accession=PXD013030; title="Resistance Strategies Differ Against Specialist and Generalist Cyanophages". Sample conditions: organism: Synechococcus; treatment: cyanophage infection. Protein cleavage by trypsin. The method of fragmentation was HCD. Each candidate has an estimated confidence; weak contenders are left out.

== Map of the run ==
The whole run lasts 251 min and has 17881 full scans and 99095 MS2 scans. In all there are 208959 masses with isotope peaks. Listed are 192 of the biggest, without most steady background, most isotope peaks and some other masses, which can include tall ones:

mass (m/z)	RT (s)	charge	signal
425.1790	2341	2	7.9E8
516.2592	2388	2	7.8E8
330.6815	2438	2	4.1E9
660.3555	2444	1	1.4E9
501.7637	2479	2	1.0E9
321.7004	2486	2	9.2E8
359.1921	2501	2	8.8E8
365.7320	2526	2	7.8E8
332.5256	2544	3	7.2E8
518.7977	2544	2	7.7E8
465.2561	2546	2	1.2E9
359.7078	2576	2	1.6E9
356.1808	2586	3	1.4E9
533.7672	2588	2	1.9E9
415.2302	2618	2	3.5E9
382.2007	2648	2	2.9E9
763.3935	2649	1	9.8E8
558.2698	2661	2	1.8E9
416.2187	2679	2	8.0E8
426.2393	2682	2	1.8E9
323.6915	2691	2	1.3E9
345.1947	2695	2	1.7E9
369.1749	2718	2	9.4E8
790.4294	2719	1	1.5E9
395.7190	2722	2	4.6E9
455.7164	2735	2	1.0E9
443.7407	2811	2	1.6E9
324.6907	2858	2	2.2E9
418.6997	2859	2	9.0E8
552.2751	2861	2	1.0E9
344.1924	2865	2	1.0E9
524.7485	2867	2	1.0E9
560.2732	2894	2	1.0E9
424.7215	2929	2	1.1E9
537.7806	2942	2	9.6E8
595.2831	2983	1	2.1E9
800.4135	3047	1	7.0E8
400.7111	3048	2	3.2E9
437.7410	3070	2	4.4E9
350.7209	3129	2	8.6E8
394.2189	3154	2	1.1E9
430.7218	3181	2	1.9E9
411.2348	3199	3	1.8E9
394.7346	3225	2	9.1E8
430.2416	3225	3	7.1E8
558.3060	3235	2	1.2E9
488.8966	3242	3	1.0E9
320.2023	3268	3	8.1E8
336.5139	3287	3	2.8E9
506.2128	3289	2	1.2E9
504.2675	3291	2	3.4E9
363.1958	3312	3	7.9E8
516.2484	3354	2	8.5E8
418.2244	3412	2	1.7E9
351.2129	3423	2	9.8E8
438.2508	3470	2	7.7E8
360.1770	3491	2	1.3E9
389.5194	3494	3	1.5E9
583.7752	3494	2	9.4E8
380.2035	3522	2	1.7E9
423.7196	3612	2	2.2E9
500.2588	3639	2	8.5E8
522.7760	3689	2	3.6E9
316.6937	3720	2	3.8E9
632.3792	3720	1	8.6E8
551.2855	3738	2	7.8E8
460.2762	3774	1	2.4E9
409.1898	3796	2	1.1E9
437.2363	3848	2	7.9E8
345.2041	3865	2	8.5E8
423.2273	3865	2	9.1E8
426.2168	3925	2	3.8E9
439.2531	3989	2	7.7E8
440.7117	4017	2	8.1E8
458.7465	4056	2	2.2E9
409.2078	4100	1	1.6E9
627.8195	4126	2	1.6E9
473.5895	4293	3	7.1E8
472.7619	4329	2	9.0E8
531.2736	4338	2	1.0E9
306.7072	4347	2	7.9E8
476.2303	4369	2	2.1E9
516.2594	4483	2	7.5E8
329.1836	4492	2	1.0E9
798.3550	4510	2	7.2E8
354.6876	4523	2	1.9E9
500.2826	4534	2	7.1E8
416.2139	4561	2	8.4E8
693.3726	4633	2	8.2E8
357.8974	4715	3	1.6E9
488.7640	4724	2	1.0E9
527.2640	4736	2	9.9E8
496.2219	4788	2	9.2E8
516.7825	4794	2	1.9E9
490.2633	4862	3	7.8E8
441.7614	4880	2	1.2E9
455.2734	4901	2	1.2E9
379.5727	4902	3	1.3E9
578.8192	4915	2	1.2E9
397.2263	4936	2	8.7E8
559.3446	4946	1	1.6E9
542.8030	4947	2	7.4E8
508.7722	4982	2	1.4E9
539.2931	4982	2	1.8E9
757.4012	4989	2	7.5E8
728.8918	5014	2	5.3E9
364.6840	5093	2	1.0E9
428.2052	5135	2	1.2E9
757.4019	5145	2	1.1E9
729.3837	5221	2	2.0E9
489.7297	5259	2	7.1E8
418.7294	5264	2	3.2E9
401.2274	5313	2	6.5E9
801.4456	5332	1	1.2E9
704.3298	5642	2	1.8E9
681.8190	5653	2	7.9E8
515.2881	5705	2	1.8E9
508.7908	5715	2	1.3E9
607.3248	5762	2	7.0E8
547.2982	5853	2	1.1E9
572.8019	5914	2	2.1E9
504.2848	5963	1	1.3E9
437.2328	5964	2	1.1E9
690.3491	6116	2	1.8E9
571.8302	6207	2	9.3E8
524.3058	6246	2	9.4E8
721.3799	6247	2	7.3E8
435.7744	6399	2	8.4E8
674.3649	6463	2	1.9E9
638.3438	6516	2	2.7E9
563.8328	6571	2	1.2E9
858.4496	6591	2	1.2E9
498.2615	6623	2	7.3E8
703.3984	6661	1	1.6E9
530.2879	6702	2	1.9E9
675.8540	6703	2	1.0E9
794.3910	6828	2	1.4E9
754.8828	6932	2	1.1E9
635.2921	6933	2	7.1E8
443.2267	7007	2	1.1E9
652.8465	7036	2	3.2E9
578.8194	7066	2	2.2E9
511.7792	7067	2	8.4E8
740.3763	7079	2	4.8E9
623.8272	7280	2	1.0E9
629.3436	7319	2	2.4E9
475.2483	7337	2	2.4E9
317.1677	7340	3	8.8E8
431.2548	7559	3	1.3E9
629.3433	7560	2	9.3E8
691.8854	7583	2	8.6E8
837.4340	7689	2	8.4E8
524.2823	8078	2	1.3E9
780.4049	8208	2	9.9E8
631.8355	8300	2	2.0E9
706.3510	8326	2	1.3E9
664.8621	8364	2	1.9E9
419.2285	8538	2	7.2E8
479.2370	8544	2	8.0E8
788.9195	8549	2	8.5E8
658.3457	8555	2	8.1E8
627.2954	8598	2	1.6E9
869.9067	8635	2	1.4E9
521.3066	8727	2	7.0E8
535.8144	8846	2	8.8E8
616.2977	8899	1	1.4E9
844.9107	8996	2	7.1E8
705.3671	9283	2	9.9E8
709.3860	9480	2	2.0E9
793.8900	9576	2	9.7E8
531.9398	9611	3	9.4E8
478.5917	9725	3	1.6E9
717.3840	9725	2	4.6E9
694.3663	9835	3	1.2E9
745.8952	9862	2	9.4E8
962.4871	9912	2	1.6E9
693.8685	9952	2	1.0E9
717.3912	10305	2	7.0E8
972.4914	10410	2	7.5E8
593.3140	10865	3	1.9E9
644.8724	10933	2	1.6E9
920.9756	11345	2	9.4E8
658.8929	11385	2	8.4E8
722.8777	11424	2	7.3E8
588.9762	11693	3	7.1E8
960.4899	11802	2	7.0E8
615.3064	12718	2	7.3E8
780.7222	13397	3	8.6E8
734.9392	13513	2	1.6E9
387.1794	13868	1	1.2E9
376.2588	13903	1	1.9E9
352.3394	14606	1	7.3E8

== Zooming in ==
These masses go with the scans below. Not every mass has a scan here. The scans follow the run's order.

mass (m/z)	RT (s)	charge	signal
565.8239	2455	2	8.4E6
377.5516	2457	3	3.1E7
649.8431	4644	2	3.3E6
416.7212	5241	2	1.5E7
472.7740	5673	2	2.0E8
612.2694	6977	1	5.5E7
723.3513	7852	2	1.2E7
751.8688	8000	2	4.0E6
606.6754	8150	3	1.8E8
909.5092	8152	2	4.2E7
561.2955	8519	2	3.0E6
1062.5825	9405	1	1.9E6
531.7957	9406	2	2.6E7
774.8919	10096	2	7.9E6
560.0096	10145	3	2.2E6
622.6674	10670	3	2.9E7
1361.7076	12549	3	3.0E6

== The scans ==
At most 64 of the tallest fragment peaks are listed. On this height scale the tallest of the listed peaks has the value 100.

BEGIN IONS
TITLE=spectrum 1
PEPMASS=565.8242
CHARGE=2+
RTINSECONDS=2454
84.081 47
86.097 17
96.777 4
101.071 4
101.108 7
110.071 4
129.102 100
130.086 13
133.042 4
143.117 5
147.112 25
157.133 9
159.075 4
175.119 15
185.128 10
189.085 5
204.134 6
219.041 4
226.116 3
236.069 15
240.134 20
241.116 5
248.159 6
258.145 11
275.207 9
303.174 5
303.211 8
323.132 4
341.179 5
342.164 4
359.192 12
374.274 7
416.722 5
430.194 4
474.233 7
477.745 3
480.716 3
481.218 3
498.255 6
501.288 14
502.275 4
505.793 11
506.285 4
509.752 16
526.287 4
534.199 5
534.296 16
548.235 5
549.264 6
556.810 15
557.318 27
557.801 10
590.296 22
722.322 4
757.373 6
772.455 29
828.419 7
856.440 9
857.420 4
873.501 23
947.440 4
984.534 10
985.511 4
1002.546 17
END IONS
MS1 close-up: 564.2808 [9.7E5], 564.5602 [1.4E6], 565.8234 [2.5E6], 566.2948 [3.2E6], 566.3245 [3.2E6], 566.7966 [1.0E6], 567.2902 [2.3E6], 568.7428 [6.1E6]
Hits:
  KETPATEVKK (prob. 99%)
Annotation: y1 at 147.112, y2 at 275.207, y3 at 374.274, y7 at 772.455, y8 at 873.501, y9 at 1002.546, b2 at 258.145, b3 at 359.192, b7 at 757.373, b8 at 856.440, b9 at 984.534, y1-H2O at 129.102, y1-NH3 at 130.086, y9-NH3 at 985.511, b2-H2O at 240.134, b2-NH3 at 241.116, b3-H2O at 341.179, b3-NH3 at 342.164, a1 at 101.108, PATEV internal at 498.255, imm. K-NH3 at 84.081

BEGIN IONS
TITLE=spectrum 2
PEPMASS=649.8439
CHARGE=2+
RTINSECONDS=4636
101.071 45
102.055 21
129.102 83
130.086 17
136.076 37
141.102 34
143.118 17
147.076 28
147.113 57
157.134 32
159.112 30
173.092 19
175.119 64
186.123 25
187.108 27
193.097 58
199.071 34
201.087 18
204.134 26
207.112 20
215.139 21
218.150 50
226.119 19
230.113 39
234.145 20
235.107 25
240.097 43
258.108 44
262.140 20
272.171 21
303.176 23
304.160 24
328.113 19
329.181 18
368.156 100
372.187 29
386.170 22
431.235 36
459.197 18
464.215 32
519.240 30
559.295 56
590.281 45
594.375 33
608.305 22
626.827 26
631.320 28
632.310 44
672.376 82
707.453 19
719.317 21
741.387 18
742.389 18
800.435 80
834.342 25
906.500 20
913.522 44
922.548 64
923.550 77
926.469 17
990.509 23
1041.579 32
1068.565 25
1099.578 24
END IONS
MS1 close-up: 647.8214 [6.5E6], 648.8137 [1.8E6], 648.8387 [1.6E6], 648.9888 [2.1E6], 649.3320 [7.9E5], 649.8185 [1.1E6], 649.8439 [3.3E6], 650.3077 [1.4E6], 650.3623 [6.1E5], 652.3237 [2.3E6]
Hits:
  EQQLQLQQQR (prob. 99%)
Annotation: y1 at 175.119, y2 at 303.176, y3 at 431.235, y4 at 559.295, y5 at 672.376, y6 at 800.435, y7 at 913.522, y8 at 1041.579, b2 at 258.108, b3 at 386.170, b2-H2O at 240.097, b3-H2O at 368.156, a1 at 102.055, a2 at 230.113, imm. Q at 101.071

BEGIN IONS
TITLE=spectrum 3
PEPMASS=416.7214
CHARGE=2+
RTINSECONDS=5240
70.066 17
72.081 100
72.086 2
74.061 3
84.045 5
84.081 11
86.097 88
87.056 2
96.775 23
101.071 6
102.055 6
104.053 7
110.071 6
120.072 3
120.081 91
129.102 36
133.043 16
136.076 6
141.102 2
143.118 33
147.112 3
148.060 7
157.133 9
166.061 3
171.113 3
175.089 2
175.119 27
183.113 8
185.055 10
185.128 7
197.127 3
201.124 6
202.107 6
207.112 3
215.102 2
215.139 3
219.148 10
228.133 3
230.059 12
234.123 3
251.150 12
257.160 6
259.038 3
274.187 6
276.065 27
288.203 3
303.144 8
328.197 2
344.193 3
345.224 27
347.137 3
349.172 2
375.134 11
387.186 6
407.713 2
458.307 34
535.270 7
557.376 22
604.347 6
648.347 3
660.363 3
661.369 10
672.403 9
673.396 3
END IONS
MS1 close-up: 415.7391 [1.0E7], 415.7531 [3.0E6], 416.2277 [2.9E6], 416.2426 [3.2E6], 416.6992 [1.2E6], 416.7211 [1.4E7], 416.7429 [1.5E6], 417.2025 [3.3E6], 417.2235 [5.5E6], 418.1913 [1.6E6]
Hits:
  C(cam)DVLAVR (prob. 99%)
Annotation: y1 at 175.119, y2 at 274.187, y3 at 345.224, y4 at 458.307, y5 at 557.376, y6 at 672.403, b2 at 276.065, b3 at 375.134, y2-NH3 at 257.160, y3-NH3 at 328.197, a1 at 133.043, a3 at 347.137, prec-H2O(2+) at 407.713, AV-CO internal at 143.118, LA-CO internal at 157.133, AV internal at 171.113, LA internal at 185.128, DV internal at 215.102, imm. V at 72.081, imm. L/I at 86.097

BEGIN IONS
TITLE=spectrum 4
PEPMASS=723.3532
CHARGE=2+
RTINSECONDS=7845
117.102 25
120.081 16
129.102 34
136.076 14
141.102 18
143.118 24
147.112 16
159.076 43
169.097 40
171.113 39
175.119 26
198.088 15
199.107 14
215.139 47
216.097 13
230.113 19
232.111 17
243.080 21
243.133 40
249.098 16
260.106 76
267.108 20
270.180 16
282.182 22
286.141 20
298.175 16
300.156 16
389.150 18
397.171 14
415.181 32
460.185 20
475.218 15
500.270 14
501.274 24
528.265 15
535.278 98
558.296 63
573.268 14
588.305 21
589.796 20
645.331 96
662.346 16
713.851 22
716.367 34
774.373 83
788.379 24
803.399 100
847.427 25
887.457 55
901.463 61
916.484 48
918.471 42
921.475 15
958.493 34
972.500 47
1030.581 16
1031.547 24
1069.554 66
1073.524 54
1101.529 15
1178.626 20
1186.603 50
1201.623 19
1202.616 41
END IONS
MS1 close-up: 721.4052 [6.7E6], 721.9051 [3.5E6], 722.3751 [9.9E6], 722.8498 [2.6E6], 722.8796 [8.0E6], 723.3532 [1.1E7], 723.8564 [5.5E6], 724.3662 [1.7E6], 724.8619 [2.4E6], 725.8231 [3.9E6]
Hits:
  VC(cam)LDALESPAASGR (prob. 99%)
Annotation: y1 at 175.119, y6 at 558.296, y7 at 645.331, y8 at 774.373, y9 at 887.457, y10 at 958.493, y11 at 1073.524, y12 at 1186.603, b2 at 260.106, a2 at 232.111, ASG-H2O internal at 198.088, ASG internal at 216.097, AAS internal at 230.113, C(cam)LD internal at 389.150, C(cam)LDA internal at 460.185
Probably co-isolated: LEGDLLSAGQEGVR [z=2] - b2 at 243.133, b3 at 300.156, b4 at 415.181, b5 at 528.265, y5 at 588.305, y7 at 716.367, y8 at 803.399, y9 at 916.484, y12 at 1201.623

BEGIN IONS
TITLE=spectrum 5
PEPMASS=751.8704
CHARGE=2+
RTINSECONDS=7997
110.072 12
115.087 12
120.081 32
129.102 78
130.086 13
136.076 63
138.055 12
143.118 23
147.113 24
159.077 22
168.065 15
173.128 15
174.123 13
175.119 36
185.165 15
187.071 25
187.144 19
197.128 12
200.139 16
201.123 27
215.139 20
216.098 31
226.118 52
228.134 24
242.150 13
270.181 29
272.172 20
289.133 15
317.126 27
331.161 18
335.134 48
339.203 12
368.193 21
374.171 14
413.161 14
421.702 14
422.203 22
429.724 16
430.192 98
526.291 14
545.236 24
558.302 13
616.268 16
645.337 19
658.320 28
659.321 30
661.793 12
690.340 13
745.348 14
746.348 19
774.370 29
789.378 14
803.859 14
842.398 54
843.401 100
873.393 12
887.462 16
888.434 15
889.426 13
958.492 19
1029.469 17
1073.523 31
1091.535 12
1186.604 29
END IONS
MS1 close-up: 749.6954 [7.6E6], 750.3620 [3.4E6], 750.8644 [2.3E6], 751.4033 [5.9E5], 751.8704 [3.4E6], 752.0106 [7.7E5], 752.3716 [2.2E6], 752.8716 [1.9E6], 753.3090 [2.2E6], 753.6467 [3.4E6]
Compared with scan 4, this peptide measures about 57.03 Da heavier. Shared peaks include that scan's y1, y6, y7, y8, y9, y10, y11 and y12.
Hits:
  (cam)-VC(cam)LDALESPAASGR (prob. 90%)
Annotation: y1 at 175.119, y6 at 558.302, y7 at 645.337, y8 at 774.370, y9 at 887.462, y10 at 958.492, y11 at 1073.523, y12 at 1186.604, b2 at 317.126, b4 at 545.236, b5 at 616.268, a1 at 129.102, a2 at 289.133, ASG internal at 216.098

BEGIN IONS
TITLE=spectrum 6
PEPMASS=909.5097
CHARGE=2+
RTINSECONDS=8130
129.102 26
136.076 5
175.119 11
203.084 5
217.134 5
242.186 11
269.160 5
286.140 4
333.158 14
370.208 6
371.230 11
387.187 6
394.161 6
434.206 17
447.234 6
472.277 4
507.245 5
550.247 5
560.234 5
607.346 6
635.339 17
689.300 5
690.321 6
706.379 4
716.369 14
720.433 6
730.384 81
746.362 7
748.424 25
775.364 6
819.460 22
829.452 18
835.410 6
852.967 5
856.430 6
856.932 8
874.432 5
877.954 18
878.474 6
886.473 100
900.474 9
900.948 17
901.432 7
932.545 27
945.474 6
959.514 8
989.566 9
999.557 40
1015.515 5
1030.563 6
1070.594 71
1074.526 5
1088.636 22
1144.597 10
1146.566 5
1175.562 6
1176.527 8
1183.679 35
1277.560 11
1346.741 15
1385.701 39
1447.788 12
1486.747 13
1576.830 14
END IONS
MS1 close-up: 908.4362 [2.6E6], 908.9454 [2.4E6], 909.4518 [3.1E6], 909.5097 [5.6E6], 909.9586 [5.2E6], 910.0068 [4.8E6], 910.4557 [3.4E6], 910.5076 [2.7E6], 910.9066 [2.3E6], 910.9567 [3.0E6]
Hits:
  LKETYIALGVPTQSAAR (prob. 99%)
Annotation: y1 at 175.119, y7 at 730.384, y8 at 829.452, y9 at 886.473, y10 at 999.557, y11 at 1070.594, y12 at 1183.679, y13 at 1346.741, y14 at 1447.788, y15 at 1576.830, y16(2+) at 852.967, b2 at 242.186, b3 at 371.230, b4 at 472.277, b5 at 635.339, b6 at 748.424, b7 at 819.460, b8 at 932.545, b9 at 989.566, b10 at 1088.636, a5 at 607.346, a6 at 720.433, ETY internal at 394.161, ETYI internal at 507.245, imm. Y at 136.076

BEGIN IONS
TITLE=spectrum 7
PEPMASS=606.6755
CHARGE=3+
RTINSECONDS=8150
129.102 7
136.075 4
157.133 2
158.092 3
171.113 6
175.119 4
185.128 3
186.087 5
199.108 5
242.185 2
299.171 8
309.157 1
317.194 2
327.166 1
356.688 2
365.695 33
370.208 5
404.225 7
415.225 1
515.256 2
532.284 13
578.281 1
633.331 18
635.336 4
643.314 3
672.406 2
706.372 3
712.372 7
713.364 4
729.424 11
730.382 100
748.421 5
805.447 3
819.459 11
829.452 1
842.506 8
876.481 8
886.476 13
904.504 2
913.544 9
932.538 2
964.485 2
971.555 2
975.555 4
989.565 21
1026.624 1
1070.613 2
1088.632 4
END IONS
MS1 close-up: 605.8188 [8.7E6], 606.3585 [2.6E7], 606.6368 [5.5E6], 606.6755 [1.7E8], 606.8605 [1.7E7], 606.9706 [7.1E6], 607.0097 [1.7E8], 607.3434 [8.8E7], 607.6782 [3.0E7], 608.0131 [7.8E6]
The same neutral mass as scan 6, at another charge and at about the same time. The peaks in common include scan 6's b7, b8, b9, b10, y1, y7, y8 and y9.
Hits:
  LKETYIALGVPTQSAAR (prob. 99%)
Annotation: y1 at 175.119, y3 at 317.194, y4 at 404.225, y5 at 532.284, y6 at 633.331, y7 at 730.382, y7(2+) at 365.695, y8 at 829.452, y8(2+) at 415.225, y9 at 886.476, b2 at 242.185, b5 at 635.336, b6 at 748.421, b7 at 819.459, b8 at 932.538, b9 at 989.565, b10 at 1088.632, y1-NH3 at 158.092, y5-NH3 at 515.256, y7-H2O at 712.372, y7-NH3 at 713.364, y7-H2O(2+) at 356.688, b9-H2O at 971.555, IA-CO internal at 157.133, LG internal at 171.113, IA internal at 185.128, PT internal at 199.108, PTQ-H2O internal at 309.157, PTQ internal at 327.166, imm. Y at 136.075

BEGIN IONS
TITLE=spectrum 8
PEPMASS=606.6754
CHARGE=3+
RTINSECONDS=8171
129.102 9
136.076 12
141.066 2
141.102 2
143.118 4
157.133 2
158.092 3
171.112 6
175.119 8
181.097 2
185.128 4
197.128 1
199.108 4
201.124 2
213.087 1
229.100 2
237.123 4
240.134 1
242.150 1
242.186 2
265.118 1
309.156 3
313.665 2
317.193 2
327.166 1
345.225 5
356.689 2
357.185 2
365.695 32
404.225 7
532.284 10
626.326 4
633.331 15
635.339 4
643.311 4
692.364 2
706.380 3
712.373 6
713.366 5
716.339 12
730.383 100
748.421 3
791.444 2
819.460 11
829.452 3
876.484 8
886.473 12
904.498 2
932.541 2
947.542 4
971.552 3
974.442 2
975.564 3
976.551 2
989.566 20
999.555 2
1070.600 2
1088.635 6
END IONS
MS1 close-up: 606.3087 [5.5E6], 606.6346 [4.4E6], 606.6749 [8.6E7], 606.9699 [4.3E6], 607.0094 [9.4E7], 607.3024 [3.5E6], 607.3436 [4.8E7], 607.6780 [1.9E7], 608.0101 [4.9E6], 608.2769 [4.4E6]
The same precursor as scan 7 and at about the same time. Recurring here: scan 7's y3, y4, y5, y6, y7, y7(2+), y8 and y9.
Hits:
  LKETYIALGVPTQSAAR (prob. 99%)
Annotation: y1 at 175.119, y3 at 317.193, y4 at 404.225, y5 at 532.284, y6 at 633.331, y7 at 730.383, y7(2+) at 365.695, y8 at 829.452, y9 at 886.473, y10 at 999.555, y11 at 1070.600, b2 at 242.186, b5 at 635.339, b6 at 748.421, b7 at 819.460, b8 at 932.541, b9 at 989.566, b10 at 1088.635, y1-NH3 at 158.092, y7-H2O at 712.373, y7-H2O(2+) at 356.689, y7-NH3(2+) at 357.185, b9-H2O at 971.552, LG-CO internal at 143.118, IA-CO internal at 157.133, LG internal at 171.112, PT-H2O internal at 181.097, IA internal at 185.128, VP internal at 197.128, PT internal at 199.108, TY-CO internal at 237.123, ALG internal at 242.150, TY internal at 265.118, PTQ-H2O internal at 309.156, PTQ internal at 327.166, imm. Y at 136.076

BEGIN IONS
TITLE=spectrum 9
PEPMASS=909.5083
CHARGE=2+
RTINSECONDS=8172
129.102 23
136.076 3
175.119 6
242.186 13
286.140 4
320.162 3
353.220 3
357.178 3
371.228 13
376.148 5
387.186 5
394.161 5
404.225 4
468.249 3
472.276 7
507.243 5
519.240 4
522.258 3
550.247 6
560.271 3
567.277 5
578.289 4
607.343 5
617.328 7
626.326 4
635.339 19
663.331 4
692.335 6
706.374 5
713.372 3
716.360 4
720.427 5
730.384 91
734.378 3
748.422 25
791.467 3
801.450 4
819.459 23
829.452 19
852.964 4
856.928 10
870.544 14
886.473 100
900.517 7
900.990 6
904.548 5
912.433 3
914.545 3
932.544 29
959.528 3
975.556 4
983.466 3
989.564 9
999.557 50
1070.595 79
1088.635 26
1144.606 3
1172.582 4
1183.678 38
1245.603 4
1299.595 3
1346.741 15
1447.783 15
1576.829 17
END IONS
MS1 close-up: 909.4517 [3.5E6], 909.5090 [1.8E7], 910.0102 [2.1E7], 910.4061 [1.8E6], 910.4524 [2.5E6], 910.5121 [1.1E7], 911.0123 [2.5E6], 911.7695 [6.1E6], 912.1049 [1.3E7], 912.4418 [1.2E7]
The same neutral mass as scan 8, at another charge and at about the same time. Recurring here: scan 8's b10, y1, y4, y7, y8, y9, y10 and y11.
Hits:
  LKETYIALGVPTQSAAR (prob. 99%)
Annotation: y1 at 175.119, y4 at 404.225, y7 at 730.384, y8 at 829.452, y9 at 886.473, y10 at 999.557, y11 at 1070.595, y12 at 1183.678, y13 at 1346.741, y14 at 1447.783, y15 at 1576.829, y16(2+) at 852.964, b2 at 242.186, b3 at 371.228, b4 at 472.276, b5 at 635.339, b6 at 748.422, b7 at 819.459, b8 at 932.544, b9 at 989.564, b10 at 1088.635, b3-H2O at 353.220, b5-H2O at 617.328, b7-H2O at 801.450, a5 at 607.343, a6 at 720.427, a7 at 791.467, a8 at 904.548, prec-NH3(2+) at 900.990, ETY-H2O internal at 376.148, ETY internal at 394.161, ETYI internal at 507.243, KETY internal at 522.258, imm. Y at 136.076

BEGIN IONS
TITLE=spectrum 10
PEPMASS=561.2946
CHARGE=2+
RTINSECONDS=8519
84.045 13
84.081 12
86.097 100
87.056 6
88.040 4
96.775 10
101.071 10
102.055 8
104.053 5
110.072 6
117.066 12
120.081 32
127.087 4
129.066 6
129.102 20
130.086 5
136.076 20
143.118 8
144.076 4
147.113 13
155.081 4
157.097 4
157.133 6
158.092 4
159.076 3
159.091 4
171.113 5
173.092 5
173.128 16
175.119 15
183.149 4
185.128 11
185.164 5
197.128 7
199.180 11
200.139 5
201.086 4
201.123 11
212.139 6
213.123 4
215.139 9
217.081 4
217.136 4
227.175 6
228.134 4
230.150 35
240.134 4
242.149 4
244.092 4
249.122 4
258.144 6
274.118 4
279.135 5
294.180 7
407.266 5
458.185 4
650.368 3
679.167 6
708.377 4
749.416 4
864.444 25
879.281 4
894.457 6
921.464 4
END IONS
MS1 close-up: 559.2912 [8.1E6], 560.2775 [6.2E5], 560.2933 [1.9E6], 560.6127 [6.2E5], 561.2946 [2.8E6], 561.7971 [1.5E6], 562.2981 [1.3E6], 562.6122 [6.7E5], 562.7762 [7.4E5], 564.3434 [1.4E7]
Hits:
  (cam)-SLDDQVLFK (prob. 70%)
Annotation: y1 at 147.113, y2 at 294.180, y3 at 407.266, y6 at 749.416, y7 at 864.444, b2 at 258.144, y1-H2O at 129.102, y1-NH3 at 130.086, b2-H2O at 240.134, a1 at 117.066, a2 at 230.150, QV-CO internal at 200.139, QV internal at 228.134, DQ internal at 244.092, DDQV internal at 458.185, imm. Q-NH3 at 84.045, imm. K-NH3 at 84.081, imm. L/I at 86.097, imm. D at 88.040, imm. Q at 101.071, imm. F at 120.081

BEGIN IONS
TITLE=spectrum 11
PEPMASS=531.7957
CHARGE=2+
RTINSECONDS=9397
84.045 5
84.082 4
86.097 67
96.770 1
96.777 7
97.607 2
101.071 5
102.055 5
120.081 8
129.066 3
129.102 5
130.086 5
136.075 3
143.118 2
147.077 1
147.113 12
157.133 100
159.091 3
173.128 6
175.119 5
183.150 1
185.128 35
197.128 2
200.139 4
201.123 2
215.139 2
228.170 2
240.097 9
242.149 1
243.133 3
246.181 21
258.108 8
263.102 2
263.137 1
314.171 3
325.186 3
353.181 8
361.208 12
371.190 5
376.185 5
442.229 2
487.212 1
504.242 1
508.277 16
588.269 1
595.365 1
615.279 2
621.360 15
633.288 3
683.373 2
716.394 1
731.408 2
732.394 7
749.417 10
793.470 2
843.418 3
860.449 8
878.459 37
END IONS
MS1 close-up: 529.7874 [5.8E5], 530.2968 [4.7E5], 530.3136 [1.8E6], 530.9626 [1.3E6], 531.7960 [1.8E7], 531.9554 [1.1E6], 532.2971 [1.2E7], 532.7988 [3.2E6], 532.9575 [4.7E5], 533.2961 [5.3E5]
Hits:
  AIEQLFDVK (prob. 99%)
Annotation: y1 at 147.113, y2 at 246.181, y3 at 361.208, y4 at 508.277, y5 at 621.360, y6 at 749.417, y7 at 878.459, b2 at 185.128, b3 at 314.171, b4 at 442.229, y1-H2O at 129.102, y1-NH3 at 130.086, y2-H2O at 228.170, y6-H2O at 731.408, y6-NH3 at 732.394, y7-H2O at 860.449, a2 at 157.133, IE-CO internal at 215.139, EQ-H2O internal at 240.097, QL internal at 242.149, IE internal at 243.133, EQ internal at 258.108, FD internal at 263.102, IEQ-H2O internal at 353.181, IEQ internal at 371.190, LFD internal at 376.185, QLFD internal at 504.242, imm. E-H2O at 84.045, imm. K-NH3 at 84.082, imm. L/I at 86.097, imm. Q at 101.071, imm. E at 102.055, imm. F at 120.081

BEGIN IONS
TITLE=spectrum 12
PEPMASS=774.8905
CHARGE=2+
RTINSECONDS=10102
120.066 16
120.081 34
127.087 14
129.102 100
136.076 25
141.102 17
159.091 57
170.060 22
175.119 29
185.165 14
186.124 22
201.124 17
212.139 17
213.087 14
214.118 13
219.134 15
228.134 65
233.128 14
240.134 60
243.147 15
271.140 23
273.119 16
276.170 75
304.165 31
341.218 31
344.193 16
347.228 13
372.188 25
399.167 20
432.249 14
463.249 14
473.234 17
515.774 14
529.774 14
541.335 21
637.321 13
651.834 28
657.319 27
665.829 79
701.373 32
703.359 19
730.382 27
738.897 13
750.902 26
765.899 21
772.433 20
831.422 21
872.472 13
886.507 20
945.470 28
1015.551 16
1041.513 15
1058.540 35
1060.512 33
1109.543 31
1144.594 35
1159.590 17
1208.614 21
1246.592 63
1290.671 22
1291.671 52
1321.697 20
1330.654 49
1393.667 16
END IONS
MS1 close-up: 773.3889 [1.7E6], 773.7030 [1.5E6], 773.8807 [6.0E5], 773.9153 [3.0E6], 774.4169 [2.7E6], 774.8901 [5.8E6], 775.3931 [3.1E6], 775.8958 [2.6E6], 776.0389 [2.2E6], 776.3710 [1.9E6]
Hits:
  WPDPVHVNITGGGVT (prob. 99%)
Annotation: y1 at 120.066, y2 at 219.134, b3 at 399.167, b7 at 831.422, b8(2+) at 473.234, b9 at 1058.540, b9(2+) at 529.774, b10 at 1159.590, b12(2+) at 637.321, b13 at 1330.654, b13(2+) at 665.829, y2-H2O at 201.124, y5-H2O at 372.188, b9-NH3 at 1041.513, b13-NH3(2+) at 657.319, GGV internal at 214.118, GGGV internal at 271.140, TGGG internal at 273.119, imm. W at 159.091

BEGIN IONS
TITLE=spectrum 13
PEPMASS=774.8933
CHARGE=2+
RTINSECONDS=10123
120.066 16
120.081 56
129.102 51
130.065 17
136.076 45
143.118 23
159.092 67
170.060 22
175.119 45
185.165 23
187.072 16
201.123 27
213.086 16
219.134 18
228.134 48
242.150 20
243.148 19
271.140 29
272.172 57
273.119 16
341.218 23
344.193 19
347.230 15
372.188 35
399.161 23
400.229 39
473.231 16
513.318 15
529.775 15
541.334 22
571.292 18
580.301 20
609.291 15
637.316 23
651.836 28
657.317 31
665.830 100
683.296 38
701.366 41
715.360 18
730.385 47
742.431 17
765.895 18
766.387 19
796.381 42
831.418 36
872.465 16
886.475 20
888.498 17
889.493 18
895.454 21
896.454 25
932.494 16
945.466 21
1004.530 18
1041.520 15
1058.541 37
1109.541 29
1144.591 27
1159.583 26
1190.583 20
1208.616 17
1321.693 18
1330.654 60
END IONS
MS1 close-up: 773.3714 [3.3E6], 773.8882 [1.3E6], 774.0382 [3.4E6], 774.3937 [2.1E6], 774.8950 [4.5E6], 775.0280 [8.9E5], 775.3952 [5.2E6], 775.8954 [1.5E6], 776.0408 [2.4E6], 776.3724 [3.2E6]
The same precursor as scan 12 and at about the same time. The peaks in common include scan 12's b9, b9(2+), b10, b12(2+), b13, b13(2+), y1 and y2.
Hits:
  WPDPVHVNITGGGVT (prob. 99%)
Annotation: y1 at 120.066, y2 at 219.134, b3 at 399.161, b7 at 831.418, b8 at 945.466, b8(2+) at 473.231, b9 at 1058.541, b9(2+) at 529.775, b10 at 1159.583, b10(2+) at 580.301, b12(2+) at 637.316, b13 at 1330.654, b13(2+) at 665.830, b14(2+) at 715.360, y2-H2O at 201.123, y5-H2O at 372.188, b9-NH3 at 1041.520, b10-H2O(2+) at 571.292, b13-NH3(2+) at 657.317, prec-H2O(2+) at 765.895, prec-NH3(2+) at 766.387, GGGV internal at 271.140, TGGG internal at 273.119, imm. W at 159.092

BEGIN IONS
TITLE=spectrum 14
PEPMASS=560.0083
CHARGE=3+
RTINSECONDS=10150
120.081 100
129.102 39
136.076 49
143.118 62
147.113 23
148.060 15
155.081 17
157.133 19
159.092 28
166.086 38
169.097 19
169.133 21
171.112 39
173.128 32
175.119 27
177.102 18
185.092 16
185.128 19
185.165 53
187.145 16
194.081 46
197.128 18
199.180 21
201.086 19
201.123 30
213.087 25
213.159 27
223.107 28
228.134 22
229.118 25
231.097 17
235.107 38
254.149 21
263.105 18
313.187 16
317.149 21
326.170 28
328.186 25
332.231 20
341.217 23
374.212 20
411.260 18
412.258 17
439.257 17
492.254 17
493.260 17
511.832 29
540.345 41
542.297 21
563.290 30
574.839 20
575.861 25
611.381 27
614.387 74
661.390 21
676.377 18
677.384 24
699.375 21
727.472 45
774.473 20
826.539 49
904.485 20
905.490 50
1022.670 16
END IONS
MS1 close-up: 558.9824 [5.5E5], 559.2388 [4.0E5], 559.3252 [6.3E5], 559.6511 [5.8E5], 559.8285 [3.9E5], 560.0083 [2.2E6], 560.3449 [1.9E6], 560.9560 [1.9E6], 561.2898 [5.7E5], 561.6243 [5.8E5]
Hits:
  ETLIAAGPVVLPELKK (prob. 99%)
Annotation: y1 at 147.113, y5 at 614.387, y6 at 727.472, y7 at 826.539, y9 at 1022.670, y9(2+) at 511.832, y10(2+) at 540.345, y11(2+) at 575.861, y12(2+) at 611.381, b2 at 231.097, y1-H2O at 129.102, b2-H2O at 213.087, b3-H2O at 326.170, b4-H2O at 439.257, GPV internal at 254.149, IAAG internal at 313.187

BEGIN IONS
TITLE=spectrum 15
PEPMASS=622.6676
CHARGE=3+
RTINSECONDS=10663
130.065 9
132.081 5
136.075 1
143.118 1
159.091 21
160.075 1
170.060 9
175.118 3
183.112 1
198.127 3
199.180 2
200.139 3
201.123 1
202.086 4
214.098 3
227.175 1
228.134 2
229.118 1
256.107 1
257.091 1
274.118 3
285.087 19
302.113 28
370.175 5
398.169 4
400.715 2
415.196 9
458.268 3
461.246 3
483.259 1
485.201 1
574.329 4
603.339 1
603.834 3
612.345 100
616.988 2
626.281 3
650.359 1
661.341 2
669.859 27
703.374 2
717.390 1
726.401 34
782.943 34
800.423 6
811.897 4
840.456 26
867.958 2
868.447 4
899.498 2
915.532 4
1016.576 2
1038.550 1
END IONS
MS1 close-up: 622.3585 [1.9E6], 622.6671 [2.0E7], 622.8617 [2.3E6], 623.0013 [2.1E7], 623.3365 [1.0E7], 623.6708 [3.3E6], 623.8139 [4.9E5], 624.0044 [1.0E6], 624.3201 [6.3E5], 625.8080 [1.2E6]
Hits:
  WDIIDPARVPEIASQR (prob. 99%)
Annotation: y1 at 175.118, y4 at 461.246, y5 at 574.329, y6 at 703.374, y7 at 800.423, y7(2+) at 400.715, y8 at 899.498, y11(2+) at 612.345, y12(2+) at 669.859, y13(2+) at 726.401, y14(2+) at 782.943, y15(2+) at 840.456, b2 at 302.113, b3 at 415.196, y11-H2O(2+) at 603.339, y11-NH3(2+) at 603.834, y12-NH3(2+) at 661.341, y13-H2O(2+) at 717.390, a2 at 274.118, prec-NH3(3+) at 616.988, II-CO internal at 199.180, DI-CO internal at 201.123, II internal at 227.175, DI internal at 229.118, PARVPE internal at 650.359, imm. W at 159.091

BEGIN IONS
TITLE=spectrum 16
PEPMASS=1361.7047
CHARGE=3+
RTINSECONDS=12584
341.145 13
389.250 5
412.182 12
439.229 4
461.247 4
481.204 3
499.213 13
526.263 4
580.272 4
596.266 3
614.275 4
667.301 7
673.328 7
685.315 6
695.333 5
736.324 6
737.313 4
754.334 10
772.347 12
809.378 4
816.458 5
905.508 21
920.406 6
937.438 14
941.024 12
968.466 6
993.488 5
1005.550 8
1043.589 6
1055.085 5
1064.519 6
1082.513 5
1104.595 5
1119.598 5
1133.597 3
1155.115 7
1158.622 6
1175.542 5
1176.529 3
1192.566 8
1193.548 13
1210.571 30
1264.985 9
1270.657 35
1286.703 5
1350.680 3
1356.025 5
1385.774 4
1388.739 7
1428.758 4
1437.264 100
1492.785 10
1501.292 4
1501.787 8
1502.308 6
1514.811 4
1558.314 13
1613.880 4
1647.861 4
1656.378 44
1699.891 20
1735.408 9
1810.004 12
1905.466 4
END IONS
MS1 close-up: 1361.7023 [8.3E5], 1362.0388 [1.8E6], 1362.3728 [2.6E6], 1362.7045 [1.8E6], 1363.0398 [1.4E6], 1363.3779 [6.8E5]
Hits:
  SSVPNEASPVNQPPEQIAEVEAPVVEVKDQVAEQVTLR (prob. 99%)
Annotation: y3 at 389.250, y7 at 816.458, y9 at 1043.589, y10 at 1158.622, y11 at 1286.703, y12 at 1385.774, y13 at 1514.811, y14 at 1613.880, y16 at 1810.004, y16(2+) at 905.508, y17(2+) at 941.024, y18(2+) at 1005.550, y19(2+) at 1055.085, y20(2+) at 1119.598, y21(2+) at 1155.115, y25(2+) at 1388.739, y26(2+) at 1437.264, y27(2+) at 1501.292, y28(2+) at 1558.314, y30(2+) at 1656.378, y31(2+) at 1699.891, y32(2+) at 1735.408, y35(2+) at 1905.466, y35(3+) at 1270.657, b6 at 614.275, b7 at 685.315, b8 at 772.347, b10 at 968.466, b11 at 1082.513, b12 at 1210.571, y26-NH3(2+) at 1428.758, y27-NH3(2+) at 1492.785, y30-NH3(2+) at 1647.861, b6-H2O at 596.266, b7-H2O at 667.301, b8-H2O at 754.334, b12-H2O at 1192.566, b12-NH3 at 1193.548, prec-NH3(3+) at 1356.025, PNE internal at 341.145, PNEA internal at 412.182, PVNQ internal at 439.229, PNEAS internal at 499.213, y27(2+) iso1 at 1501.787

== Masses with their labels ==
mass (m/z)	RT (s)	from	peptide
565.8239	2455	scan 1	KETPATEVKK
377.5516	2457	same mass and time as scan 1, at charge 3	KETPATEVKK
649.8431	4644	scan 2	EQQLQLQQQR
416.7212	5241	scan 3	C(cam)DVLAVR
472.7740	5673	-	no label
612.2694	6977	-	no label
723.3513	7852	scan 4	VC(cam)LDALESPAASGR
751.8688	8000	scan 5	(cam)-VC(cam)LDALESPAASGR
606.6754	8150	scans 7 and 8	LKETYIALGVPTQSAAR
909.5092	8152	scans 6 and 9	LKETYIALGVPTQSAAR
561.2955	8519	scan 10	(cam)-SLDDQVLFK (uncertain)
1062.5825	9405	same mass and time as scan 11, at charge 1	AIEQLFDVK
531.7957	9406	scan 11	AIEQLFDVK
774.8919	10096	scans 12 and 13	WPDPVHVNITGGGVT
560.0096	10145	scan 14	ETLIAAGPVVLPELKK
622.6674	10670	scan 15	WDIIDPARVPEIASQR
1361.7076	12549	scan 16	SSVPNEASPVNQPPEQIAEVEAPVVEVKDQVAEQVTLR